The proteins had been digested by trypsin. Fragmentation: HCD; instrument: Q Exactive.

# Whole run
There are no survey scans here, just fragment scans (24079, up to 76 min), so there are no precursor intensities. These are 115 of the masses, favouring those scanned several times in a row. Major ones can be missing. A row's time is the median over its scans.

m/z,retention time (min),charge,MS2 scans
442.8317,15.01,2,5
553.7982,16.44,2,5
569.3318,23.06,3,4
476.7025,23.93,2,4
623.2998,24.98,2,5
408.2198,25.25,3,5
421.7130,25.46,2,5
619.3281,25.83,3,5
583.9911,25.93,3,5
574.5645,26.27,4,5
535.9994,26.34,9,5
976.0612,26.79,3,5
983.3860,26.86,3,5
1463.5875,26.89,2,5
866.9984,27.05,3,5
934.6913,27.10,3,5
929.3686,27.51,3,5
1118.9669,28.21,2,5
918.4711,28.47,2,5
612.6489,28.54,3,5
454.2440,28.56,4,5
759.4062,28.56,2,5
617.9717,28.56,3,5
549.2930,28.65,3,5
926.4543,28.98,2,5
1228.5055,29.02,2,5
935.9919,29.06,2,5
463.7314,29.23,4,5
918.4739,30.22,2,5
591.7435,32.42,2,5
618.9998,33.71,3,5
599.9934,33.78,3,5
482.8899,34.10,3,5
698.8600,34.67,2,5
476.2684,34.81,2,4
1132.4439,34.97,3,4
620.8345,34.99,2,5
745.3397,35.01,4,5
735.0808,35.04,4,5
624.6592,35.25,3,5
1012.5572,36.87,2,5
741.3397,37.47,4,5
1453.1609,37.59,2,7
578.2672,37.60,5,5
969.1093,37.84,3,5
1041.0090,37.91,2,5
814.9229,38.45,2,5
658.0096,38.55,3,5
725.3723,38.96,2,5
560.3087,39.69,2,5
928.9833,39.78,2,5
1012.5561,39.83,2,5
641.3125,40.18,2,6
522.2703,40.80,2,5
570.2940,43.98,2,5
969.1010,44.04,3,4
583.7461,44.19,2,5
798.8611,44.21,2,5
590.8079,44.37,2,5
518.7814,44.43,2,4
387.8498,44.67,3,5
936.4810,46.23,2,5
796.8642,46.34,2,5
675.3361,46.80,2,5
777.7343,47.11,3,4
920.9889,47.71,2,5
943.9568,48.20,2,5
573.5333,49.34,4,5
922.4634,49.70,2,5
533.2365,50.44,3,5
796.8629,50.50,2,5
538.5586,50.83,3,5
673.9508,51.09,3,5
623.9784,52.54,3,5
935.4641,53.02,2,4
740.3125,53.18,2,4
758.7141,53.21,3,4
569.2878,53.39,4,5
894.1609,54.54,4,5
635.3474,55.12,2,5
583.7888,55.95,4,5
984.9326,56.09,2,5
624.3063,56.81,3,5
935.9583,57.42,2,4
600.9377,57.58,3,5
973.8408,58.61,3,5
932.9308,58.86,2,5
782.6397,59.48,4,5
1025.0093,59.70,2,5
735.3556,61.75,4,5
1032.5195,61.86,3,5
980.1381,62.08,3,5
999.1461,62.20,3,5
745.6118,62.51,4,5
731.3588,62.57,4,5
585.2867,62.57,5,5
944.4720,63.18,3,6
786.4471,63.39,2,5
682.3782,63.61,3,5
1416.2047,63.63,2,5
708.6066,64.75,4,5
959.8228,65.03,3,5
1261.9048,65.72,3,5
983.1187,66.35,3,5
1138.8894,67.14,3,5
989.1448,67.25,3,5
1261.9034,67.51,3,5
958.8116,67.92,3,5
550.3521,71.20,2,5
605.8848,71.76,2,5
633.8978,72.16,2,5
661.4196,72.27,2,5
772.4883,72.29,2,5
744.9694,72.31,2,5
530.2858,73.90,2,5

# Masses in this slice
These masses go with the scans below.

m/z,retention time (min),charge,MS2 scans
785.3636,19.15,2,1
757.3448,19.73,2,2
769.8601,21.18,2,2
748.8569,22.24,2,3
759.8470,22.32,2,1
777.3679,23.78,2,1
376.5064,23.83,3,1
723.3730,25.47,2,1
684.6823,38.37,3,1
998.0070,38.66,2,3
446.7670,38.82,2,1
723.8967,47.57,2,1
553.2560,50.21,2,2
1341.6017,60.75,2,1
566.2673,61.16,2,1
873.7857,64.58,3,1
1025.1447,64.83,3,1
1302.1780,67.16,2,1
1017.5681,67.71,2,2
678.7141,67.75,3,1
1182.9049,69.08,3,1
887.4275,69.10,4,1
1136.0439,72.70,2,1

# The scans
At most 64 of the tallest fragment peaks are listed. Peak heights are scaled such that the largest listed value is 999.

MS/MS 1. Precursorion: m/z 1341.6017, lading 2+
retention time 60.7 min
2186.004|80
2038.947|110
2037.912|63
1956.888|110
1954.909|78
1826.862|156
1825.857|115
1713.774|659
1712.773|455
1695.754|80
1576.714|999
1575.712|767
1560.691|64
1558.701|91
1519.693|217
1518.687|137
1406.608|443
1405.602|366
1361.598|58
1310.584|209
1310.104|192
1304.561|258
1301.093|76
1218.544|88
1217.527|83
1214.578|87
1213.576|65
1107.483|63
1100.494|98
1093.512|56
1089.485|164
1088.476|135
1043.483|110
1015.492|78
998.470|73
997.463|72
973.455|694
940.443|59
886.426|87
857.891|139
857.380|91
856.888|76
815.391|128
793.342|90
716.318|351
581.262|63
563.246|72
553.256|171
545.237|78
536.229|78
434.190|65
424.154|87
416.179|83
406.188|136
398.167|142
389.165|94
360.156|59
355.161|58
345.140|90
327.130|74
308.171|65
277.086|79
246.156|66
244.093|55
Assignments: b3-H2O+ (244.093); y2+ (246.156); b4-H2O+ (345.140); y3-NH3+ (389.165); y3+ (406.188); b5-H2O+ (416.179); b5+ (434.190); y4-NH3+ (536.229); y4+ (553.256); y5+ (716.318); y6+ (815.391); y15++ (857.380); y7+ (886.426); y8+ (973.455); y18++ (1043.483); y15-H2O+ (1695.754); y15+ (1713.774); y16+ (1826.862); y17+ (1954.909)
Potential peptides:
1. SSSTAYMQLSSLTSENSAVYFC[Carbamidomethyl]AR and a sodium ion in place of a proton (+21.982 Da), position not fixed by the fragments: strong, 90%

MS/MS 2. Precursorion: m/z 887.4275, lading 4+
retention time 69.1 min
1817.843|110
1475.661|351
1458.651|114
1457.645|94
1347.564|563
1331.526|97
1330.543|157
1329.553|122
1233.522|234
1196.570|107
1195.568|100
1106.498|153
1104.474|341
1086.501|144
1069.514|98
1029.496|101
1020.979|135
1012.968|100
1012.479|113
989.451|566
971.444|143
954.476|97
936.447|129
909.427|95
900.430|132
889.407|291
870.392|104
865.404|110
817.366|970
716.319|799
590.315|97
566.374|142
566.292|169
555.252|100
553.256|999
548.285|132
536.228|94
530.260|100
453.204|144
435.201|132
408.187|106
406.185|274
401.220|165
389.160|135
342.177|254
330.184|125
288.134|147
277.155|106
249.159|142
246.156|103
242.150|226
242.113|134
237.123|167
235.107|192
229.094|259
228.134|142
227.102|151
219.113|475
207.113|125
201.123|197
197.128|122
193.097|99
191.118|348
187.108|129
Assignments: a2+ (191.118); internal-SL (201.123); internal-FS-CO (207.113); b2+ (219.113); internal-IN (228.134); internal-NN (229.094); internal-FS (235.107); internal-LQ (242.150); y2+ (246.156); internal-YL-CO (249.159); internal-YL (277.155); internal-INN (342.177); y3-NH3+ (389.160); y3+ (406.185); b4-H2O+ (435.201); y4-NH3+ (536.228); b5-H2O+ (548.285); y4+ (553.256); b5+ (566.292); y5+ (716.319); y6+ (817.366); b8-H2O+ (865.404); y7-H2O+ (870.392); b9-H2O+ (936.447); y8-H2O+ (971.444); y8+ (989.451); y17-NH3++ (1020.979); y17++ (1029.496); y9+ (1104.474); b12-H2O+ (1195.568); b12-H2O+ 13C (1196.570); y10+ (1233.522); y11-H2O+ (1329.553); y11-NH3+ (1330.543); y11+ (1347.564); y12-H2O+ (1457.645); y12-H2O+ 13C (1458.651); y12+ (1475.661)
Potential peptides:
1. FAFSLETSASTAYLQINNLKNEDTATYFC[Carbamidomethyl]AR: very strong, 99%

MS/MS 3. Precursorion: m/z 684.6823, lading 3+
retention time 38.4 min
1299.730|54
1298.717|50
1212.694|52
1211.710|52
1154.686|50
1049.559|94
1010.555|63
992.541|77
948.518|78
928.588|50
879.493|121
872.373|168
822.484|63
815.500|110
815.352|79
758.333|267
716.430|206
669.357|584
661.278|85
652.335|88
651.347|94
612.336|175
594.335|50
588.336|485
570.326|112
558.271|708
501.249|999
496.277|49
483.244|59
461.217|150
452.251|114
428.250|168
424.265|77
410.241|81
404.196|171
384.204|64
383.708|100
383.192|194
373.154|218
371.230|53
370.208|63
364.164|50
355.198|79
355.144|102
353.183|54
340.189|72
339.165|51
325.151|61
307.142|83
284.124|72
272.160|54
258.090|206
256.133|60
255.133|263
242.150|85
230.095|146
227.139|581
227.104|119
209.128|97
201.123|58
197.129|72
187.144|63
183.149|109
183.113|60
Assignments: y2+ (307.142); internal-PSGP (339.165); internal-LEP (340.189); internal-PC[Carbamidomethyl]P (355.144); internal-SGPI (355.198); b7++ (383.708); y3+ (404.196); b3-H2O+ (410.241); b3+ (428.250); internal-PSGPI (452.251); y4+ (501.249); b5+ (612.336); b6-H2O+ (651.347); b6-NH3+ (652.335); y5+ (661.278); b6+ (669.357); y6+ (758.333); y7+ (872.373); b8+ (879.493); b9-H2O+ (948.518); b10-H2O+ (1049.559)
Potential peptides:
1. [Carbamidomethyl]-KLEPSGPISTINPC[Carbamidomethyl]PPC[Carbamidomethyl]K: weak, 40%
2. K[Carbamidomethyl]LEPSGPISTINPC[Carbamidomethyl]PPC[Carbamidomethyl]K: very weak, 30%
3. another sequence or form: very weak, 30%
Positional isomers that this scan does not fully resolve.

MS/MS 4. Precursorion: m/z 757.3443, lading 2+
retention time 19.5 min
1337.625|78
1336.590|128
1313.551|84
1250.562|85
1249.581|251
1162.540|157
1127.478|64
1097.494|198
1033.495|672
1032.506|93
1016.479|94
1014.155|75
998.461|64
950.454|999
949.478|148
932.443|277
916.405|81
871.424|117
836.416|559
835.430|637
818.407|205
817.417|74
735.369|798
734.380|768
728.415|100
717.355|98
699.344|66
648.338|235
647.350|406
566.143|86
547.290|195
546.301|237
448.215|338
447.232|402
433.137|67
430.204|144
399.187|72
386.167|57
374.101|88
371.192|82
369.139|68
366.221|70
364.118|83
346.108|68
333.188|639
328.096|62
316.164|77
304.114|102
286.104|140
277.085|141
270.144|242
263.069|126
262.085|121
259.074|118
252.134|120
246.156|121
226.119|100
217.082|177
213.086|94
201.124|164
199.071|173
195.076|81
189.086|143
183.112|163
Assignments: b2-H2O+ (183.112); internal-TS (189.086); internal-SE-H2O (199.071); b2+ (201.124); internal-SE (217.082); y2+ (246.156); internal-EM[Oxidation]-H2O (259.074); internal-M[Oxidation]N[Deamidated] (263.069); b3-H2O+ (270.144); internal-EM[Oxidation] (277.085); internal-SSE-H2O (286.104); internal-SSE (304.114); y3-NH3+ (316.164); y3+ (333.188); internal-SEM[Oxidation]-H2O (346.108); internal-SEM[Oxidation] (364.118); b4-H2O+ (399.187); y4-NH3+ (430.204); y4+ (447.232); y5+ (546.301); y6+ (647.350); y7-NH3+ (717.355); y7+ (734.380); y8-H2O+ (817.417); y8-NH3+ (818.407); y8+ (835.430); y9-H2O+ (932.443); y9+ (950.454); y10-CH4SO+ (1033.495); y10+ (1097.494); y11-CH4SO+ (1162.540)
Potential peptides:
1. LSSEM[Oxidation]N[Deamidated]TSTVNSAR: strong, 95%

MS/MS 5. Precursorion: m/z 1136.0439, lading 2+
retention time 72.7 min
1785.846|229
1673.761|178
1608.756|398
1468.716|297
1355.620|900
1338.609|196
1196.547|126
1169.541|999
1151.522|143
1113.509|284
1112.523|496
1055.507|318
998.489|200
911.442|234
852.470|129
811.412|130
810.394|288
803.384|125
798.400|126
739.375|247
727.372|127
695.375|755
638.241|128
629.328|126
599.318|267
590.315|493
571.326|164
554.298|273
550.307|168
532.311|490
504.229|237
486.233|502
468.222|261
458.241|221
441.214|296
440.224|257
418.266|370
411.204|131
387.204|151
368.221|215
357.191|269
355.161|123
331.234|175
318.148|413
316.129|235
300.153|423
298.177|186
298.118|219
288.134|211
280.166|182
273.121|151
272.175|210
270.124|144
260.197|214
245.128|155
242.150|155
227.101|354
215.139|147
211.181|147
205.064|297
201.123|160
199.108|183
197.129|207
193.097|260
Assignments: internal-GM[Oxidation] (205.064); y2+ (260.197); internal-NSA (273.121); internal-EW-CO (288.134); internal-EW-H2O (298.118); b3+ (300.153); internal-EW (316.129); internal-LGM[Oxidation] (318.148); y3+ (331.234); internal-WLG (357.191); y4+ (418.266); a4+ (458.241); b4-H2O+ (468.222); b4+ (486.233); internal-WLGM[Oxidation] (504.229); y5+ (532.311); a5+ (571.326); b5+ (599.318); y6+ (695.375); b7-CH4SO+ (739.375); b7+ (803.384); y7+ (810.394); y8+ (911.442); y9+ (998.489); y10+ (1055.507); y11+ (1112.523); y12-H2O+ (1151.522); y12+ (1169.541); y13-NH3+ (1338.609); y13+ (1355.620); y14+ (1468.716); y16-CH4SO+ (1608.756); y17+ (1785.846)
Potential peptides:
1. GLEWLGM[Oxidation]IWGGGSTDYNSALK: very strong, 99%

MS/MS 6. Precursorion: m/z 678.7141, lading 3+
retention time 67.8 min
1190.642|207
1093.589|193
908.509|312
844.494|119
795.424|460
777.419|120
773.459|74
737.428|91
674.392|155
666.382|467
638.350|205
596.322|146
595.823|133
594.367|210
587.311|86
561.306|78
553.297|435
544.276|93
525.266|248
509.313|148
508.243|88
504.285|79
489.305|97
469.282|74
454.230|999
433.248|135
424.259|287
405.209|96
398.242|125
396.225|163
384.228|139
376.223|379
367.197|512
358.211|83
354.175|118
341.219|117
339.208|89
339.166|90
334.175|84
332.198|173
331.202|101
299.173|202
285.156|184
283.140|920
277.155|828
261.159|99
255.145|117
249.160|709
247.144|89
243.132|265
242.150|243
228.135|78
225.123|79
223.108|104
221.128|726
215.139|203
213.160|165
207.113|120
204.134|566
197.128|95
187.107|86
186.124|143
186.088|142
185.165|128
Assignments: internal-LV-CO (185.165); internal-QG (186.088); y2-H2O+ (186.124); y2-NH3+ (187.107); y2+ (204.134); internal-LV (213.160); internal-LE-CO (215.139); internal-LE-H2O (225.123); internal-GVA (228.135); internal-LQ (242.150); internal-LE (243.132); a2+ (249.160); b2+ (277.155); internal-PGQ (283.140); internal-QGV (285.156); internal-LQG (299.173); internal-VLQ (341.219); internal-APGQ (354.175); b3-H2O+ (358.211); y3+ (367.197); b3+ (376.223); internal-PGQL (396.225); internal-VLQG (398.242); y4+ (454.230); b4+ (489.305); internal-PGQLE (525.266); y5+ (553.297); y11-NH3++ (587.311); y11++ (595.823); y11++ 13C (596.322); internal-PGQLEL (638.350); y6+ (666.382); b6+ (674.392); b7+ (773.459); y7-H2O+ (777.419); y7+ (795.424); b8+ (844.494); y8+ (908.509); y10+ (1093.589); y11+ (1190.642)
Potential peptides:
1. YLVLQGVAPGQLELVSYGK: very strong, 99%

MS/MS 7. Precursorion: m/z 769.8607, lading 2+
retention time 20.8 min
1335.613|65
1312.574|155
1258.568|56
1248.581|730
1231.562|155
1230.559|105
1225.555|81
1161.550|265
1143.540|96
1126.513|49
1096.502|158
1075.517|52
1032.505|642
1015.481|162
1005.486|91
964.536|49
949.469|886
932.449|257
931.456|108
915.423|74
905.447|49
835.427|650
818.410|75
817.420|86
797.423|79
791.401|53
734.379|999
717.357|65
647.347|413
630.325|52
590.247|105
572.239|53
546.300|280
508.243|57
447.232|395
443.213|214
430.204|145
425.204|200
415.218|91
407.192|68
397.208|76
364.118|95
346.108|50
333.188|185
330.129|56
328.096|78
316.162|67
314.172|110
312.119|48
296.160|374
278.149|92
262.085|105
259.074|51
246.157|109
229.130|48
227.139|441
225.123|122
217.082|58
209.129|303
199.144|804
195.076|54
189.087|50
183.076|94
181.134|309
Relative to scan 4, the neutral mass is about 25.03 Da heavier. Shared peaks include that scan's y2+, y3+, y4+, y5+, y6+, y7+ and y8+.
Assignments: internal-TS (189.087); a2+ (199.144); b2-H2O+ (209.129); internal-SE (217.082); b2+ (227.139); y2-NH3+ (229.130); y2+ (246.157); internal-M[Oxidation]N (262.085); b3-H2O+ (296.160); b3+ (314.172); y3-NH3+ (316.162); y3+ (333.188); internal-SEM[Oxidation]-H2O (346.108); internal-SEM[Oxidation] (364.118); a4+ (415.218); b4-H2O+ (425.204); y4-NH3+ (430.204); b4+ (443.213); y4+ (447.232); y5+ (546.300); b5-H2O+ (572.239); b5+ (590.247); y6-NH3+ (630.325); y6+ (647.347); y7-NH3+ (717.357); y7+ (734.379); y8-H2O+ (817.420); y8+ (835.427); y9-H2O+ (931.456); y9-NH3+ (932.449); y9+ (949.469); y10-CH4SO+ (1032.505); y10+ (1096.502); y11-CH4SO+ (1161.550); y11+ (1225.555); y12-CH4SO+ (1248.581); y12+ (1312.574); y13-CH4SO+ (1335.613)
Potential peptides:
1. [Delta:H(2)C(2)]-LSSEM[Oxidation]NTSTVNSAR: strong, 90%

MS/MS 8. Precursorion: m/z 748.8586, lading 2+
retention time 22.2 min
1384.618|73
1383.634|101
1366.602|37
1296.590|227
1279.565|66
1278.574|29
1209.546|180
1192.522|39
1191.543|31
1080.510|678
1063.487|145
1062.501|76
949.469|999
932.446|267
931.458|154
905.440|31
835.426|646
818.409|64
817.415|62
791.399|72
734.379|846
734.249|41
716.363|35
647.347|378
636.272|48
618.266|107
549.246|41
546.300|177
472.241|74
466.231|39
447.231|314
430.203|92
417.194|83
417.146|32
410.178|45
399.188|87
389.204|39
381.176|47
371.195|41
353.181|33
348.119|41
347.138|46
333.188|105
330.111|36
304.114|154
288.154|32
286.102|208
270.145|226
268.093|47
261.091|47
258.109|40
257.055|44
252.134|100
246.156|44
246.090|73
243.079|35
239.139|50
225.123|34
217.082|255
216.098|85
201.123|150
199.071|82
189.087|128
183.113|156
Relative to scan 4, this peptide measures about 16.97 Da lighter. Shared peaks include that scan's b2+, y2+, y3+, y4+, y5+, y6+, y7+ and y8+. Moved by the same mass: scan 4's y10+ to 1080.510.
Assignments: b2-H2O+ (183.113); internal-TS (189.087); internal-SE-H2O (199.071); b2+ (201.123); internal-NT (216.098); internal-SE (217.082); internal-EM-H2O (243.079); internal-MN (246.090); y2+ (246.156); internal-EM (261.091); b3-H2O+ (270.145); internal-SSE-H2O (286.102); b3+ (288.154); internal-SSE (304.114); internal-SEM-H2O (330.111); y3+ (333.188); internal-MNT (347.138); internal-SEM (348.119); a4+ (389.204); b4-H2O+ (399.188); b4+ (417.194); y4-NH3+ (430.203); y4+ (447.231); y9-H2O++ (466.231); y5+ (546.300); y6+ (647.347); y7-H2O+ (716.363); y7+ (734.379); y8-H2O+ (817.415); y8+ (835.426); y9-H2O+ (931.458); y9-NH3+ (932.446); y9+ (949.469); y10-H2O+ (1062.501); y10-NH3+ (1063.487); y10+ (1080.510); y11-H2O+ (1191.543); y11-NH3+ (1192.522); y11+ (1209.546); y12-H2O+ (1278.574); y12-NH3+ (1279.565); y12+ (1296.590)
Potential peptides:
1. LSSEMNTSTVNSAR: very strong, 99%

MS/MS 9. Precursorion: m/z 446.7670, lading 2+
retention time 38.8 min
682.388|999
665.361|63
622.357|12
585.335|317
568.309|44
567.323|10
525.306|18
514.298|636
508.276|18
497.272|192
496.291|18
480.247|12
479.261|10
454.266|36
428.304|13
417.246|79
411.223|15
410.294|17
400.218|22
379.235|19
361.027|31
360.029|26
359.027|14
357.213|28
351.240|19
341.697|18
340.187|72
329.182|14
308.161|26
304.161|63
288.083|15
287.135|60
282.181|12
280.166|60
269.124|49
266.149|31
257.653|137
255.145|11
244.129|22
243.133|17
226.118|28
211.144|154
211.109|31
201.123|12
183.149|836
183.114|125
Assignments: a2+ (183.149); b2+ (211.144); internal-IE (243.133); y4++ (257.653); internal-PAP (266.149); internal-LPA (282.181); y2-NH3+ (287.135); y2+ (304.161); internal-PIE (340.187); y6++ (341.697); a4+ (351.240); b4+ (379.235); y3-NH3+ (400.218); internal-APIE (411.223); y3+ (417.246); y4-H2O+ (496.291); y4-NH3+ (497.272); internal-PAPIE (508.276); y4+ (514.298); y5-H2O+ (567.323); y5-NH3+ (568.309); y5+ (585.335); y6-NH3+ (665.361); y6+ (682.388)
Potential peptides:
1. [Delta:H(2)C(2)]-ALPAPIER: strong, 90%

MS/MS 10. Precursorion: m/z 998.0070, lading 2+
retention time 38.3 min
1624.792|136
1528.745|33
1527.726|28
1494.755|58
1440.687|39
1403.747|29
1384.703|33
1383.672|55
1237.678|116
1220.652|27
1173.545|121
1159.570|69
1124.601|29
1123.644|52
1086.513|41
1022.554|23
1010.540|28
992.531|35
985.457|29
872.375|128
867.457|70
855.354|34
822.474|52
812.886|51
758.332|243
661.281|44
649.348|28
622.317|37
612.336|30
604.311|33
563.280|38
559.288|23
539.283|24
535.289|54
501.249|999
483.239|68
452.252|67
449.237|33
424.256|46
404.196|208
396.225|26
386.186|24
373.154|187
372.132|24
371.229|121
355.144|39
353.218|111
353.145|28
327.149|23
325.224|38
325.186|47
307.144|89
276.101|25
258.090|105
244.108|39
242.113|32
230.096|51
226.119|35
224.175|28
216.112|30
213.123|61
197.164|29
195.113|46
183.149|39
Assignments: internal-PP (195.113); b2-H2O+ (224.175); internal-PC[Carbamidomethyl]-CO (230.096); internal-PSG (242.113); internal-PC[Carbamidomethyl] (258.090); y2+ (307.144); internal-INP (325.186); b3-H2O+ (353.218); internal-PC[Carbamidomethyl]P (355.144); b3+ (371.229); internal-NPC[Carbamidomethyl] (372.132); y3-H2O+ (386.186); y3+ (404.196); internal-PSGPI (452.252); y4-H2O+ (483.239); y4+ (501.249); internal-PSGPIS (539.283); b6+ (612.336); y5+ (661.281); y6+ (758.332); y15++ (812.886); b8+ (822.474); y7-NH3+ (855.354); y7+ (872.375); y8+ (985.457); b10-H2O+ (992.531); b10+ (1010.540); y9+ (1086.513); b11+ (1123.644); y10+ (1173.545); b12-NH3+ (1220.652); b12+ (1237.678); y12+ (1383.672); y13+ (1440.687); b14+ (1494.755); y14+ (1527.726); y15+ (1624.792)
Potential peptides:
1. KLEPSGPISTINPC[Carbamidomethyl]PPC[Carbamidomethyl]K: very strong, 99%

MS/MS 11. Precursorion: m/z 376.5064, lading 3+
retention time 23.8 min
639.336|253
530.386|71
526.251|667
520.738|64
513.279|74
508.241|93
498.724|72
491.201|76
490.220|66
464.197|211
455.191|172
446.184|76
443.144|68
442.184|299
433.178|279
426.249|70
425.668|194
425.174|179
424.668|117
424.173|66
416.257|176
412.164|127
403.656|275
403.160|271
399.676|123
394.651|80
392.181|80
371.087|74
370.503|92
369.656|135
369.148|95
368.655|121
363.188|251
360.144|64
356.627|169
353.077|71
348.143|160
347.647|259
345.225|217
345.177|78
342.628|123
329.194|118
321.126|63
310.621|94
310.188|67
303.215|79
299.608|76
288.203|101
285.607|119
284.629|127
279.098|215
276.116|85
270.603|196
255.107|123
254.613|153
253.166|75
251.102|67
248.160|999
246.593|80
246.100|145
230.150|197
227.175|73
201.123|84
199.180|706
Assignments: b2+ (201.123); y2+ (288.203); y3+ (345.225); p-H2O+++ (370.503); y7++ (399.676); y4+ (416.257); y8-H2O++ (455.191); y8++ (464.197); y5-NH3+ (513.279); y9++ (520.738)
Potential peptides:
1. SLETENAGLR + a calcium ion in place of two protons (+37.947 Da) (site open): weak, 40%
2. another sequence or form: weak, 60%

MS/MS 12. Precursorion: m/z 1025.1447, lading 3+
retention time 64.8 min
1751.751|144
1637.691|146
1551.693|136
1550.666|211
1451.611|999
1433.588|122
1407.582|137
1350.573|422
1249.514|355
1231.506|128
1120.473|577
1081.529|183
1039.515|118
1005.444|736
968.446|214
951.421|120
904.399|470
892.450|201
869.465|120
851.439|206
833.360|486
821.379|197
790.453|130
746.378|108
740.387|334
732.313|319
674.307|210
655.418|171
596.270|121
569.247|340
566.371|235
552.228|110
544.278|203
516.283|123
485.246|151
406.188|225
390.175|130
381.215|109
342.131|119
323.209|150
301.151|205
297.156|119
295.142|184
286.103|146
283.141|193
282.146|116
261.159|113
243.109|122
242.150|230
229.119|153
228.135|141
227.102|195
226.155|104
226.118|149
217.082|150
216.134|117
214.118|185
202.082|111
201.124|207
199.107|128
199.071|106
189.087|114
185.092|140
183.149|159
Assignments: a2+ (189.087); b2-H2O+ (199.071); internal-VT (201.124); internal-NS (202.082); internal-SK (216.134); b2+ (217.082); internal-LN (228.135); internal-LQ (242.150); internal-NQ (243.109); internal-FL (261.159); internal-NSV-H2O (283.141); b3-H2O+ (286.103); internal-FF (295.142); internal-NSV (301.151); internal-NQF (390.175); y3+ (406.188); y4-NH3+ (552.228); y4+ (569.247); b6+ (674.307); y5+ (732.313); b7+ (821.379); y6+ (833.360); y7+ (904.399); b8-NH3+ (951.421); b8+ (968.446); y8+ (1005.444); b9+ (1081.529); y9+ (1120.473); y10-H2O+ (1231.506); y10+ (1249.514); y11+ (1350.573); y12-H2O+ (1433.588); y12+ (1451.611); y13+ (1550.666); y15+ (1751.751)
Potential peptides:
1. DTSKNQFFLQLNSVTTEDTATYYC[Carbamidomethyl]AR: very strong, 99%

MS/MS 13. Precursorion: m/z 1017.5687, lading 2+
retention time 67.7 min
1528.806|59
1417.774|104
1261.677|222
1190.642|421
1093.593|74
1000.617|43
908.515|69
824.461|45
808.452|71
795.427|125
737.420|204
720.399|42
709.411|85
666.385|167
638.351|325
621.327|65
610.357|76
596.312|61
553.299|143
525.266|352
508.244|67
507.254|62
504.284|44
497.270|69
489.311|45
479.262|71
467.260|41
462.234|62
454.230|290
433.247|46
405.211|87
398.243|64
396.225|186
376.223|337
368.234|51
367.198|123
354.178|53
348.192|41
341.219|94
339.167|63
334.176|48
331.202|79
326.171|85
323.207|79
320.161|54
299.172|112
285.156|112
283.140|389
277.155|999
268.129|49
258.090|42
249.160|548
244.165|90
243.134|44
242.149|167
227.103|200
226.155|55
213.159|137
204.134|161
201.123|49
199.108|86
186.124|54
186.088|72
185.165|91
Same neutral mass as scan 6, in a different charge state and at about the same time. The peaks in common include scan 6's y3+, y4+, y5+, y6+, y7+, y8+, y10+ and y11+.
Assignments: internal-LV-CO (185.165); internal-QG (186.088); y2-H2O+ (186.124); y2+ (204.134); internal-LV (213.159); internal-LQ (242.149); internal-LE (243.134); a2+ (249.160); b2+ (277.155); internal-PGQ (283.140); internal-QGV (285.156); internal-LQG (299.172); internal-VLQ (341.219); internal-APGQ (354.178); y3+ (367.198); b3+ (376.223); internal-PGQL (396.225); internal-VLQG (398.243); y4+ (454.230); b4+ (489.311); internal-PGQLE (525.266); y5+ (553.299); internal-PGQLEL (638.351); y6+ (666.385); y7+ (795.427); y8+ (908.515); y10+ (1093.593); y11+ (1190.642); y12+ (1261.677); y14+ (1417.774); y15-NH3+ (1528.806)
Potential peptides:
1. YLVLQGVAPGQLELVSYGK: very strong, 99%

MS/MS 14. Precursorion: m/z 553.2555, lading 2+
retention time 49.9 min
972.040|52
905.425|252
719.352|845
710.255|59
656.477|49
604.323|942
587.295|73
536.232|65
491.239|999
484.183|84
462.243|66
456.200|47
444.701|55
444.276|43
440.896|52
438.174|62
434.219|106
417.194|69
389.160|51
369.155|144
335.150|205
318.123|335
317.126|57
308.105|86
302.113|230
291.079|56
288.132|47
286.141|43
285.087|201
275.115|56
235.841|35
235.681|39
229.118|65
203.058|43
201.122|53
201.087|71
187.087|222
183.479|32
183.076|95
Assignments: b2-H2O+ (183.076); b2+ (201.087); internal-DL-CO (201.122); internal-DL (229.118); internal-DLG (286.141); internal-WD (302.113); internal-GVC[Carbamidomethyl] (317.126); y2-NH3+ (318.123); y2+ (335.150); b3-H2O+ (369.155); y3-NH3+ (417.194); y3+ (434.219); y7-NH3++ (444.701); b4-H2O+ (484.183); y4+ (491.239); y5-NH3+ (587.295); y5+ (604.323); y6+ (719.352); y7+ (905.425)
Potential peptides:
1. EAWDLGVC[Carbamidomethyl]R: strong, 90%

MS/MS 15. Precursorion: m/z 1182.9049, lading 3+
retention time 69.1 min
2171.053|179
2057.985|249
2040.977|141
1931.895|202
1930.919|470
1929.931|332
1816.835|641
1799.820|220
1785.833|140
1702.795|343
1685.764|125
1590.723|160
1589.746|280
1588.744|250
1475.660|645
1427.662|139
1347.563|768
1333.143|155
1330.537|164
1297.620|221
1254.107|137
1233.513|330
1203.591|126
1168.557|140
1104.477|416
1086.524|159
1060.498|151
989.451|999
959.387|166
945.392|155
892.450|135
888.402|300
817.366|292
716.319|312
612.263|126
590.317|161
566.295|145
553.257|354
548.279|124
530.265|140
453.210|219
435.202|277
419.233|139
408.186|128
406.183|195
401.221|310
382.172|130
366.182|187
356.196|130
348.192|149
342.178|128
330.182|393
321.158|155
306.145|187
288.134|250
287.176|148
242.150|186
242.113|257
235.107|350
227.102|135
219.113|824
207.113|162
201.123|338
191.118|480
The same neutral mass as scan 2, at another charge and at about the same time. Shared peaks include scan 2's y4+, y5+, y6+, y8+, y9+, y10+, y11+ and y12+.
Assignments: a2+ (191.118); internal-SL (201.123); internal-FS-CO (207.113); b2+ (219.113); internal-FS (235.107); internal-LQ (242.150); internal-AFS-H2O (288.134); internal-AFS (306.145); internal-FSL-H2O (330.182); internal-INN (342.178); internal-FSL (348.192); internal-QIN (356.196); b3+ (366.182); y3+ (406.183); b4-H2O+ (435.202); b4+ (453.210); y4+ (553.257); b5+ (566.295); y5+ (716.319); y6+ (817.366); y7+ (888.402); y8+ (989.451); y9+ (1104.477); y10+ (1233.513); y11-NH3+ (1330.537); y11+ (1347.563); y12+ (1475.660); y13+ (1588.744); y13+ 13C (1589.746); y14-NH3+ (1685.764); y14+ (1702.795); y15-NH3+ (1799.820); y15+ (1816.835); y16+ (1929.931); y16+ 13C (1930.919); y17+ (2057.985); y18+ (2171.053)
Potential peptides:
1. FAFSLETSASTAYLQINNLKNEDTATYFC[Carbamidomethyl]AR: very strong, 99%

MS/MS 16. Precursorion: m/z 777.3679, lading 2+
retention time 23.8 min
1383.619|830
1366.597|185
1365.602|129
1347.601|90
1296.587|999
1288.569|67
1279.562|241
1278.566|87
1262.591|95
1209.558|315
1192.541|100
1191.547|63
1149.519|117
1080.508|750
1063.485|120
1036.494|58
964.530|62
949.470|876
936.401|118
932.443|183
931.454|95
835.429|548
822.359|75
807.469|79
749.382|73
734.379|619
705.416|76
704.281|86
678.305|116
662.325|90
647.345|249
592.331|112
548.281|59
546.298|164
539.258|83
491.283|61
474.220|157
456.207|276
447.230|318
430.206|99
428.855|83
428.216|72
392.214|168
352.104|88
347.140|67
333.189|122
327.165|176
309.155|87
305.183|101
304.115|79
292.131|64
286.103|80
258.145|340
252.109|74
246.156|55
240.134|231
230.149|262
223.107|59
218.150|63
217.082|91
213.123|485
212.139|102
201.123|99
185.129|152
Compared with scan 8, this peptide measures about 57.02 Da heavier. Shared peaks include scan 8's y5+, y6+, y7+, y8+, y9+, y10+, y11+ and y12+. Shifted by that mass: scan 8's b2+ to 258.145, b4+ to 474.220.
Assignments: internal-TV (201.123); internal-SE (217.082); a2+ (230.149); b2-H2O+ (240.134); y2+ (246.156); b2+ (258.145); internal-SSE-H2O (286.103); internal-SSE (304.115); b3-H2O+ (327.165); y3+ (333.189); internal-MNT (347.140); y4-NH3+ (430.206); y4+ (447.230); b4-H2O+ (456.207); b4+ (474.220); y5+ (546.298); y6+ (647.345); y7+ (734.379); y8+ (835.429); y9-H2O+ (931.454); y9-NH3+ (932.443); y9+ (949.470); y10-NH3+ (1063.485); y10+ (1080.508); y11-H2O+ (1191.547); y11+ (1209.558); y12-H2O+ (1278.566); y12-NH3+ (1279.562); y12+ (1296.587); y13-H2O+ (1365.602); y13-NH3+ (1366.597); y13+ (1383.619)
Potential peptides:
1. [Carbamidomethyl]-LSSEMNTSTVNSAR: strong, 85%
2. another sequence or form: very weak, 15%

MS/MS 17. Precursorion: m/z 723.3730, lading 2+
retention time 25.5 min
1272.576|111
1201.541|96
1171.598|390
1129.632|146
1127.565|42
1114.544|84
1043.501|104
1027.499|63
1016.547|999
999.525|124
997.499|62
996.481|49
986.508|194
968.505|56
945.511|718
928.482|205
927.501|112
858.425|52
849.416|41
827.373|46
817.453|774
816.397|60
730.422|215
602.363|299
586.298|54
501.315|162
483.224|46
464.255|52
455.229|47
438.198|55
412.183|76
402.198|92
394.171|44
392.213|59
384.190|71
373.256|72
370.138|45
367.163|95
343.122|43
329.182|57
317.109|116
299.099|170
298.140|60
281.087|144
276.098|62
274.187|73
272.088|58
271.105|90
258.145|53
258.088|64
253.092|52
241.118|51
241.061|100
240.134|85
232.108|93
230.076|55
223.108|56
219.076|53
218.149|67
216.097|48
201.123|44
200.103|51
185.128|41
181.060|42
Assignments: internal-LA (185.128); internal-AQ (200.103); internal-SL (201.123); internal-QS (216.097); b3+ (230.076); internal-GSL-H2O (240.134); internal-GSL (258.145); y2+ (274.187); b4-H2O+ (299.099); b4+ (317.109); internal-GSLA (329.182); y3+ (373.256); b5-H2O+ (412.183); y9-H2O++ (464.255); b6-H2O+ (483.224); y5+ (501.315); y6+ (602.363); y7+ (730.422); y8+ (817.453); y9-H2O+ (927.501); y9-NH3+ (928.482); y9+ (945.511); y10-NH3+ (999.525); y10+ (1016.547); y11+ (1129.632)
Potential peptides:
1. GDGSLAQSQTGAVVR: very strong, 99%

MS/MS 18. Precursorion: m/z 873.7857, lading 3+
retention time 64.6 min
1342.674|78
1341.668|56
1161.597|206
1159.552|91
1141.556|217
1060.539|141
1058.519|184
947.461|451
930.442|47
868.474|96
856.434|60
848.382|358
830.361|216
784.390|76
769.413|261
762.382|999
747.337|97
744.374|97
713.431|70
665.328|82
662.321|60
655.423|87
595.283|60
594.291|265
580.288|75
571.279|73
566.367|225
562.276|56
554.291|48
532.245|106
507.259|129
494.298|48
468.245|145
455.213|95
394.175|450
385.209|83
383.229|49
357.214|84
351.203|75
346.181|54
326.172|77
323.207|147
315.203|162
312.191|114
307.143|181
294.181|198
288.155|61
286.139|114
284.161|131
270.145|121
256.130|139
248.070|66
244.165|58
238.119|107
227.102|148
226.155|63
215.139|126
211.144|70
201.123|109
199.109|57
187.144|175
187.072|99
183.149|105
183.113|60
Assignments: internal-LS-H2O (183.113); internal-PL-CO (183.149); internal-LT-CO (187.144); internal-TP (199.109); internal-LS (201.123); internal-PL (211.144); internal-LT (215.139); internal-PAS-H2O (238.119); internal-SC[Carbamidomethyl] (248.070); internal-PAS (256.130); internal-SVT-H2O (270.145); internal-SVT (288.155); internal-TPL-H2O (294.181); y2+ (307.143); internal-TPL (312.191); internal-VVM[Oxidation] (346.181); y3+ (394.175); y4+ (507.259); y5+ (594.291); y6+ (665.328); y7-H2O+ (744.374); b7+ (747.337); y7+ (762.382); b8+ (848.382); y9-NH3+ (930.442); y9+ (947.461); b10+ (1058.519); y10+ (1060.539); b11-H2O+ (1141.556); y11+ (1161.597); b13-H2O+ (1341.668); b13-H2O+ 13C (1342.674)
Potential peptides:
1. GDVVM[Oxidation]TQTPLTLSVTIGQPASISC[Carbamidomethyl]K: very strong, 99%

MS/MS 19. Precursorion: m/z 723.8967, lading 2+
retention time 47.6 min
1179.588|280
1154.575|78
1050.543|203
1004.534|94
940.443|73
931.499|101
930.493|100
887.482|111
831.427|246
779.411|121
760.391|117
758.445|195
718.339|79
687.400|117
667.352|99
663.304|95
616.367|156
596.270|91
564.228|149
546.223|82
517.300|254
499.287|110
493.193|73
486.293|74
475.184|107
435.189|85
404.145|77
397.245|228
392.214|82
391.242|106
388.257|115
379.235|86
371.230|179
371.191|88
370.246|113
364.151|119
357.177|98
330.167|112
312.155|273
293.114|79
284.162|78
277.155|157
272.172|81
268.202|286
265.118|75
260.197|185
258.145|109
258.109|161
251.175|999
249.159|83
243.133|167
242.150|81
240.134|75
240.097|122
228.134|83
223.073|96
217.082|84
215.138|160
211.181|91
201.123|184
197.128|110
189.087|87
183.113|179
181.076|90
Assignments: internal-EQ-H2O (240.097); internal-KE-H2O (240.134); internal-QL (242.150); b2-NH3+ (251.175); internal-EQ (258.109); internal-KE (258.145); y2+ (260.197); internal-EY-CO (265.118); b2+ (268.202); internal-EY (293.114); internal-VEQ (357.177); internal-YEA (364.151); y3-H2O+ (370.246); internal-EQL (371.191); y3-NH3+ (371.230); b3-H2O+ (379.235); y3+ (388.257); b3+ (397.245); internal-YEAA (435.189); internal-EYEA (493.193); y4-H2O+ (499.287); y4+ (517.300); y5+ (616.367); y6+ (687.400); y7+ (758.445); b6+ (760.391); b7+ (831.427); y8+ (887.482); b8+ (930.493); b8+ 13C (931.499); y9+ (1050.543); y10+ (1179.588)
Potential peptides:
1. [Delta:H(2)C(2)]-LKEYEAAVEQLK: strong, 85%
2. another sequence or form: very weak, 15%

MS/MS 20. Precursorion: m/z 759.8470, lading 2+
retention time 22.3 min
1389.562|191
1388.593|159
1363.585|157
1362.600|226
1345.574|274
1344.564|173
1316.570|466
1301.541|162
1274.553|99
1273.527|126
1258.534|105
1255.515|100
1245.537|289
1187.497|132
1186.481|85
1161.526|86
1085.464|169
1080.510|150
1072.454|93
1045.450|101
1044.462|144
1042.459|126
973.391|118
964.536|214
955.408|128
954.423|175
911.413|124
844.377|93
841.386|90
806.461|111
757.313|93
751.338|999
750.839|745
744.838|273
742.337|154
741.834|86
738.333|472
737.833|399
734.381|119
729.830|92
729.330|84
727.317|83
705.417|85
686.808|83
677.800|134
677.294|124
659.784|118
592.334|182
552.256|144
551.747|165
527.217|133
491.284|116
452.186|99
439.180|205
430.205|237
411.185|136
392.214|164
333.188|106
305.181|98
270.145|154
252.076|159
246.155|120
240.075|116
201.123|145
Relative to scan 8, this peptide measures about 21.98 Da heavier. Shared peaks include that scan's b2+, y2+, y3+, y7+ and y10+. Moved by the same mass: that scan's b4+ to 439.180.
Assignments: b2+ (201.123); y2+ (246.155); b3-H2O+ (270.145); y3+ (333.188); a4+ (411.185); y4-NH3+ (430.205); b4+ (439.180); y12++ (659.784); y7+ (734.381); p-H2O++ (750.839); p-NH3++ (751.338); b9+ (973.391); a10+ (1044.462); b10+ (1072.454); y10+ (1080.510); b11+ (1186.481); a12+ (1245.537); b12-H2O+ (1255.515); b12+ (1273.527); y12-NH3+ (1301.541); a13+ (1316.570); b13+ (1344.564); b13+ 13C (1345.574)
Potential peptides:
1. LSSEMNTSTVNSAR + a sodium ion in place of a proton (+21.982 Da) (site open): strong, 90%

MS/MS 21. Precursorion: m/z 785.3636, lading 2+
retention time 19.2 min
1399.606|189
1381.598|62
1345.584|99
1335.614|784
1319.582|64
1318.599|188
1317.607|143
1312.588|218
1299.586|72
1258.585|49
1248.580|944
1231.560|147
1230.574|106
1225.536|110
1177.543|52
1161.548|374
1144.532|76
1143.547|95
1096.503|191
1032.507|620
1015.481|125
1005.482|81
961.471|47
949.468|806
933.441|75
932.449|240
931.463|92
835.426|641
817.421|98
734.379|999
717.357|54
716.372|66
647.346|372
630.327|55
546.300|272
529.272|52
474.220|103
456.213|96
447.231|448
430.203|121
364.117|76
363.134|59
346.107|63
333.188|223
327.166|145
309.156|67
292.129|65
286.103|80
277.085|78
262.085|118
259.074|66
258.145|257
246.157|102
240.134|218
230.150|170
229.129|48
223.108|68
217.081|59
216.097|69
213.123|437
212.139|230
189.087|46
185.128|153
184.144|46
Relative to scan 16, this peptide measures about 15.99 Da heavier. Recurring here: that scan's y2+, y3+, y4+, y5+, y6+, y7+, y8+ and y9+. Shifted by that mass: that scan's y10+ to 1096.503, y12+ to 1312.588, y13+ to 1399.606.
Assignments: internal-TS (189.087); internal-NT (216.097); internal-SE (217.081); y2-NH3+ (229.129); a2+ (230.150); b2-H2O+ (240.134); y2+ (246.157); b2+ (258.145); internal-EM[Oxidation]-H2O (259.074); internal-M[Oxidation]N (262.085); internal-EM[Oxidation] (277.085); b3-H2O+ (327.166); y3+ (333.188); internal-SEM[Oxidation]-H2O (346.107); internal-M[Oxidation]NT (363.134); internal-SEM[Oxidation] (364.117); y4-NH3+ (430.203); y4+ (447.231); b4-H2O+ (456.213); b4+ (474.220); y5-NH3+ (529.272); y5+ (546.300); y6+ (647.346); y7-H2O+ (716.372); y7-NH3+ (717.357); y7+ (734.379); y8-H2O+ (817.421); y8+ (835.426); y9-H2O+ (931.463); y9-NH3+ (932.449); y9+ (949.468); y10-CH4SO+ (1032.507); y10+ (1096.503); y11-CH4SO+ (1161.548); y12-CH4SO+ (1248.580); y12+ (1312.588); y13-CH4SO+ (1335.614); y13-H2O+ (1381.598); y13+ (1399.606)
Potential peptides:
1. [Carbamidomethyl]-LSSEM[Oxidation]NTSTVNSAR: strong, 85%
2. another sequence or form: very weak, 15%

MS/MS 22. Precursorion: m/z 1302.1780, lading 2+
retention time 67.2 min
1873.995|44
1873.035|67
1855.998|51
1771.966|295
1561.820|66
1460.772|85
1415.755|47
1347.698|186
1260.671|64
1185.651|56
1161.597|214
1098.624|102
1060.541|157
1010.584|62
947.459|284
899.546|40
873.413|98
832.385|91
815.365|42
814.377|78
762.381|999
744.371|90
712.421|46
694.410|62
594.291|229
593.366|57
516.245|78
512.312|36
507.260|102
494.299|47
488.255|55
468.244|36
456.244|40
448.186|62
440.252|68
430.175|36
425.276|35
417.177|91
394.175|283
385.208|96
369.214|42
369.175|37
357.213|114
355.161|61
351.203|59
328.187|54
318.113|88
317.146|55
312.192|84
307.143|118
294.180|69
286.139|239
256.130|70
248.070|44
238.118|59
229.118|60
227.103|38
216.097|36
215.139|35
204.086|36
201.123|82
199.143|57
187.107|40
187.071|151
Against scan 18, the neutral mass is about 15.99 Da lighter. Recurring here: scan 18's y2+, y3+, y4+, y5+, y7+, y9+, y10+ and y11+. Shifted by that mass: that scan's b8+ to 832.385.
Assignments: internal-SV (187.107); internal-VV (199.143); internal-LS (201.123); internal-LT (215.139); internal-PAS-H2O (238.118); internal-SC[Carbamidomethyl] (248.070); internal-PAS (256.130); internal-TPL-H2O (294.180); y2+ (307.143); internal-TPL (312.192); internal-PASI (369.214); y3+ (394.175); internal-PLTL (425.276); internal-QTPL (440.252); internal-SISC[Carbamidomethyl] (448.186); internal-PASIS (456.244); y4+ (507.260); internal-PLTLS (512.312); y5+ (594.291); y7-H2O+ (744.371); y7+ (762.381); b8-H2O+ (814.377); b8-NH3+ (815.365); b8+ (832.385); y8-NH3+ (873.413); y9+ (947.459); y10+ (1060.541); y11+ (1161.597); y12+ (1260.671); y13+ (1347.698); y14+ (1460.772); y15+ (1561.820); y17+ (1771.966); y18-NH3+ (1855.998); y18+ (1873.035)
Potential peptides:
1. GDVVMTQTPLTLSVTIGQPASISC[Carbamidomethyl]K: very strong, 99%

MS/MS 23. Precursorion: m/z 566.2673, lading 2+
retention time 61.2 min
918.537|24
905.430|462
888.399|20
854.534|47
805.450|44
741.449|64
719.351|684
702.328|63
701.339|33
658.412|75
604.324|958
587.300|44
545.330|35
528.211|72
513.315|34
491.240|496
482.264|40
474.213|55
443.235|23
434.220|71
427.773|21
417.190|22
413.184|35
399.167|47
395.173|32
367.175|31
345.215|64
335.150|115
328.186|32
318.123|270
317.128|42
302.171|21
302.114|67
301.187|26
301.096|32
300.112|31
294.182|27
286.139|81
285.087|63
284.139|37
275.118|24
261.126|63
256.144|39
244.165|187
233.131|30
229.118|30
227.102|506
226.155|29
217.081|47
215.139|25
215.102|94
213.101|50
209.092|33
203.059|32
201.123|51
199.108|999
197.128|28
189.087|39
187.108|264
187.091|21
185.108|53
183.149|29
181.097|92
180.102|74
Against scan 14, the neutral mass is about 26.02 Da heavier. The peaks in common include that scan's y2+, y3+, y4+, y5+, y6+ and y7+.
Assignments: a2+ (199.108); internal-DL-CO (201.123); b2-H2O+ (209.092); b2+ (227.102); internal-DL (229.118); internal-DLG (286.139); internal-WD (302.114); internal-GVC[Carbamidomethyl] (317.128); y2-NH3+ (318.123); y2+ (335.150); b3-H2O+ (395.173); b3+ (413.184); y3-NH3+ (417.190); y3+ (434.220); y4-NH3+ (474.213); y4+ (491.240); b4+ (528.211); y5-NH3+ (587.300); y5+ (604.324); y6-H2O+ (701.339); y6-NH3+ (702.328); y6+ (719.351); y7-NH3+ (888.399); y7+ (905.430)
Potential peptides:
1. [Delta:H(2)C(2)]-EAWDLGVC[Carbamidomethyl]R: strong, 90%

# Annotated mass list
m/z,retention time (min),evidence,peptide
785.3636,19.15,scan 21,[Carbamidomethyl]-LSSEM[Oxidation]NTSTVNSAR
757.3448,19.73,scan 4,LSSEM[Oxidation]N[Deamidated]TSTVNSAR
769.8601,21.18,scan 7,[Delta:H(2)C(2)]-LSSEM[Oxidation]NTSTVNSAR
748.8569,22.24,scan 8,LSSEMNTSTVNSAR
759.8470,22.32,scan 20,"LSSEMNTSTVNSAR and a sodium ion in place of a proton (+21.982 Da), position not fixed by the fragments"
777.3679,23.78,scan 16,[Carbamidomethyl]-LSSEMNTSTVNSAR
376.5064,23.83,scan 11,SLETENAGLR with a calcium ion in place of two protons (+37.947 Da) (unlocalised) (only a guess)
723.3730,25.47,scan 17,GDGSLAQSQTGAVVR
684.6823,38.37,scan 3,[Carbamidomethyl]-KLEPSGPISTINPC[Carbamidomethyl]PPC[Carbamidomethyl]K (only a guess)
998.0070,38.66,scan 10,KLEPSGPISTINPC[Carbamidomethyl]PPC[Carbamidomethyl]K
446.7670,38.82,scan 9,[Delta:H(2)C(2)]-ALPAPIER
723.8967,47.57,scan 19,[Delta:H(2)C(2)]-LKEYEAAVEQLK
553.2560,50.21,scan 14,EAWDLGVC[Carbamidomethyl]R
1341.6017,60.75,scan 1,SSSTAYMQLSSLTSENSAVYFC[Carbamidomethyl]AR + a sodium ion in place of a proton (+21.982 Da) (site open)
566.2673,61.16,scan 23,[Delta:H(2)C(2)]-EAWDLGVC[Carbamidomethyl]R
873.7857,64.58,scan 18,GDVVM[Oxidation]TQTPLTLSVTIGQPASISC[Carbamidomethyl]K
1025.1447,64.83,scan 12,DTSKNQFFLQLNSVTTEDTATYYC[Carbamidomethyl]AR
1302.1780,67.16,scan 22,GDVVMTQTPLTLSVTIGQPASISC[Carbamidomethyl]K
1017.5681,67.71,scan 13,YLVLQGVAPGQLELVSYGK
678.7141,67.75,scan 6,YLVLQGVAPGQLELVSYGK
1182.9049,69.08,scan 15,FAFSLETSASTAYLQINNLKNEDTATYFC[Carbamidomethyl]AR
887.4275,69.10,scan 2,FAFSLETSASTAYLQINNLKNEDTATYFC[Carbamidomethyl]AR
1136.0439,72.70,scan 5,GLEWLGM[Oxidation]IWGGGSTDYNSALK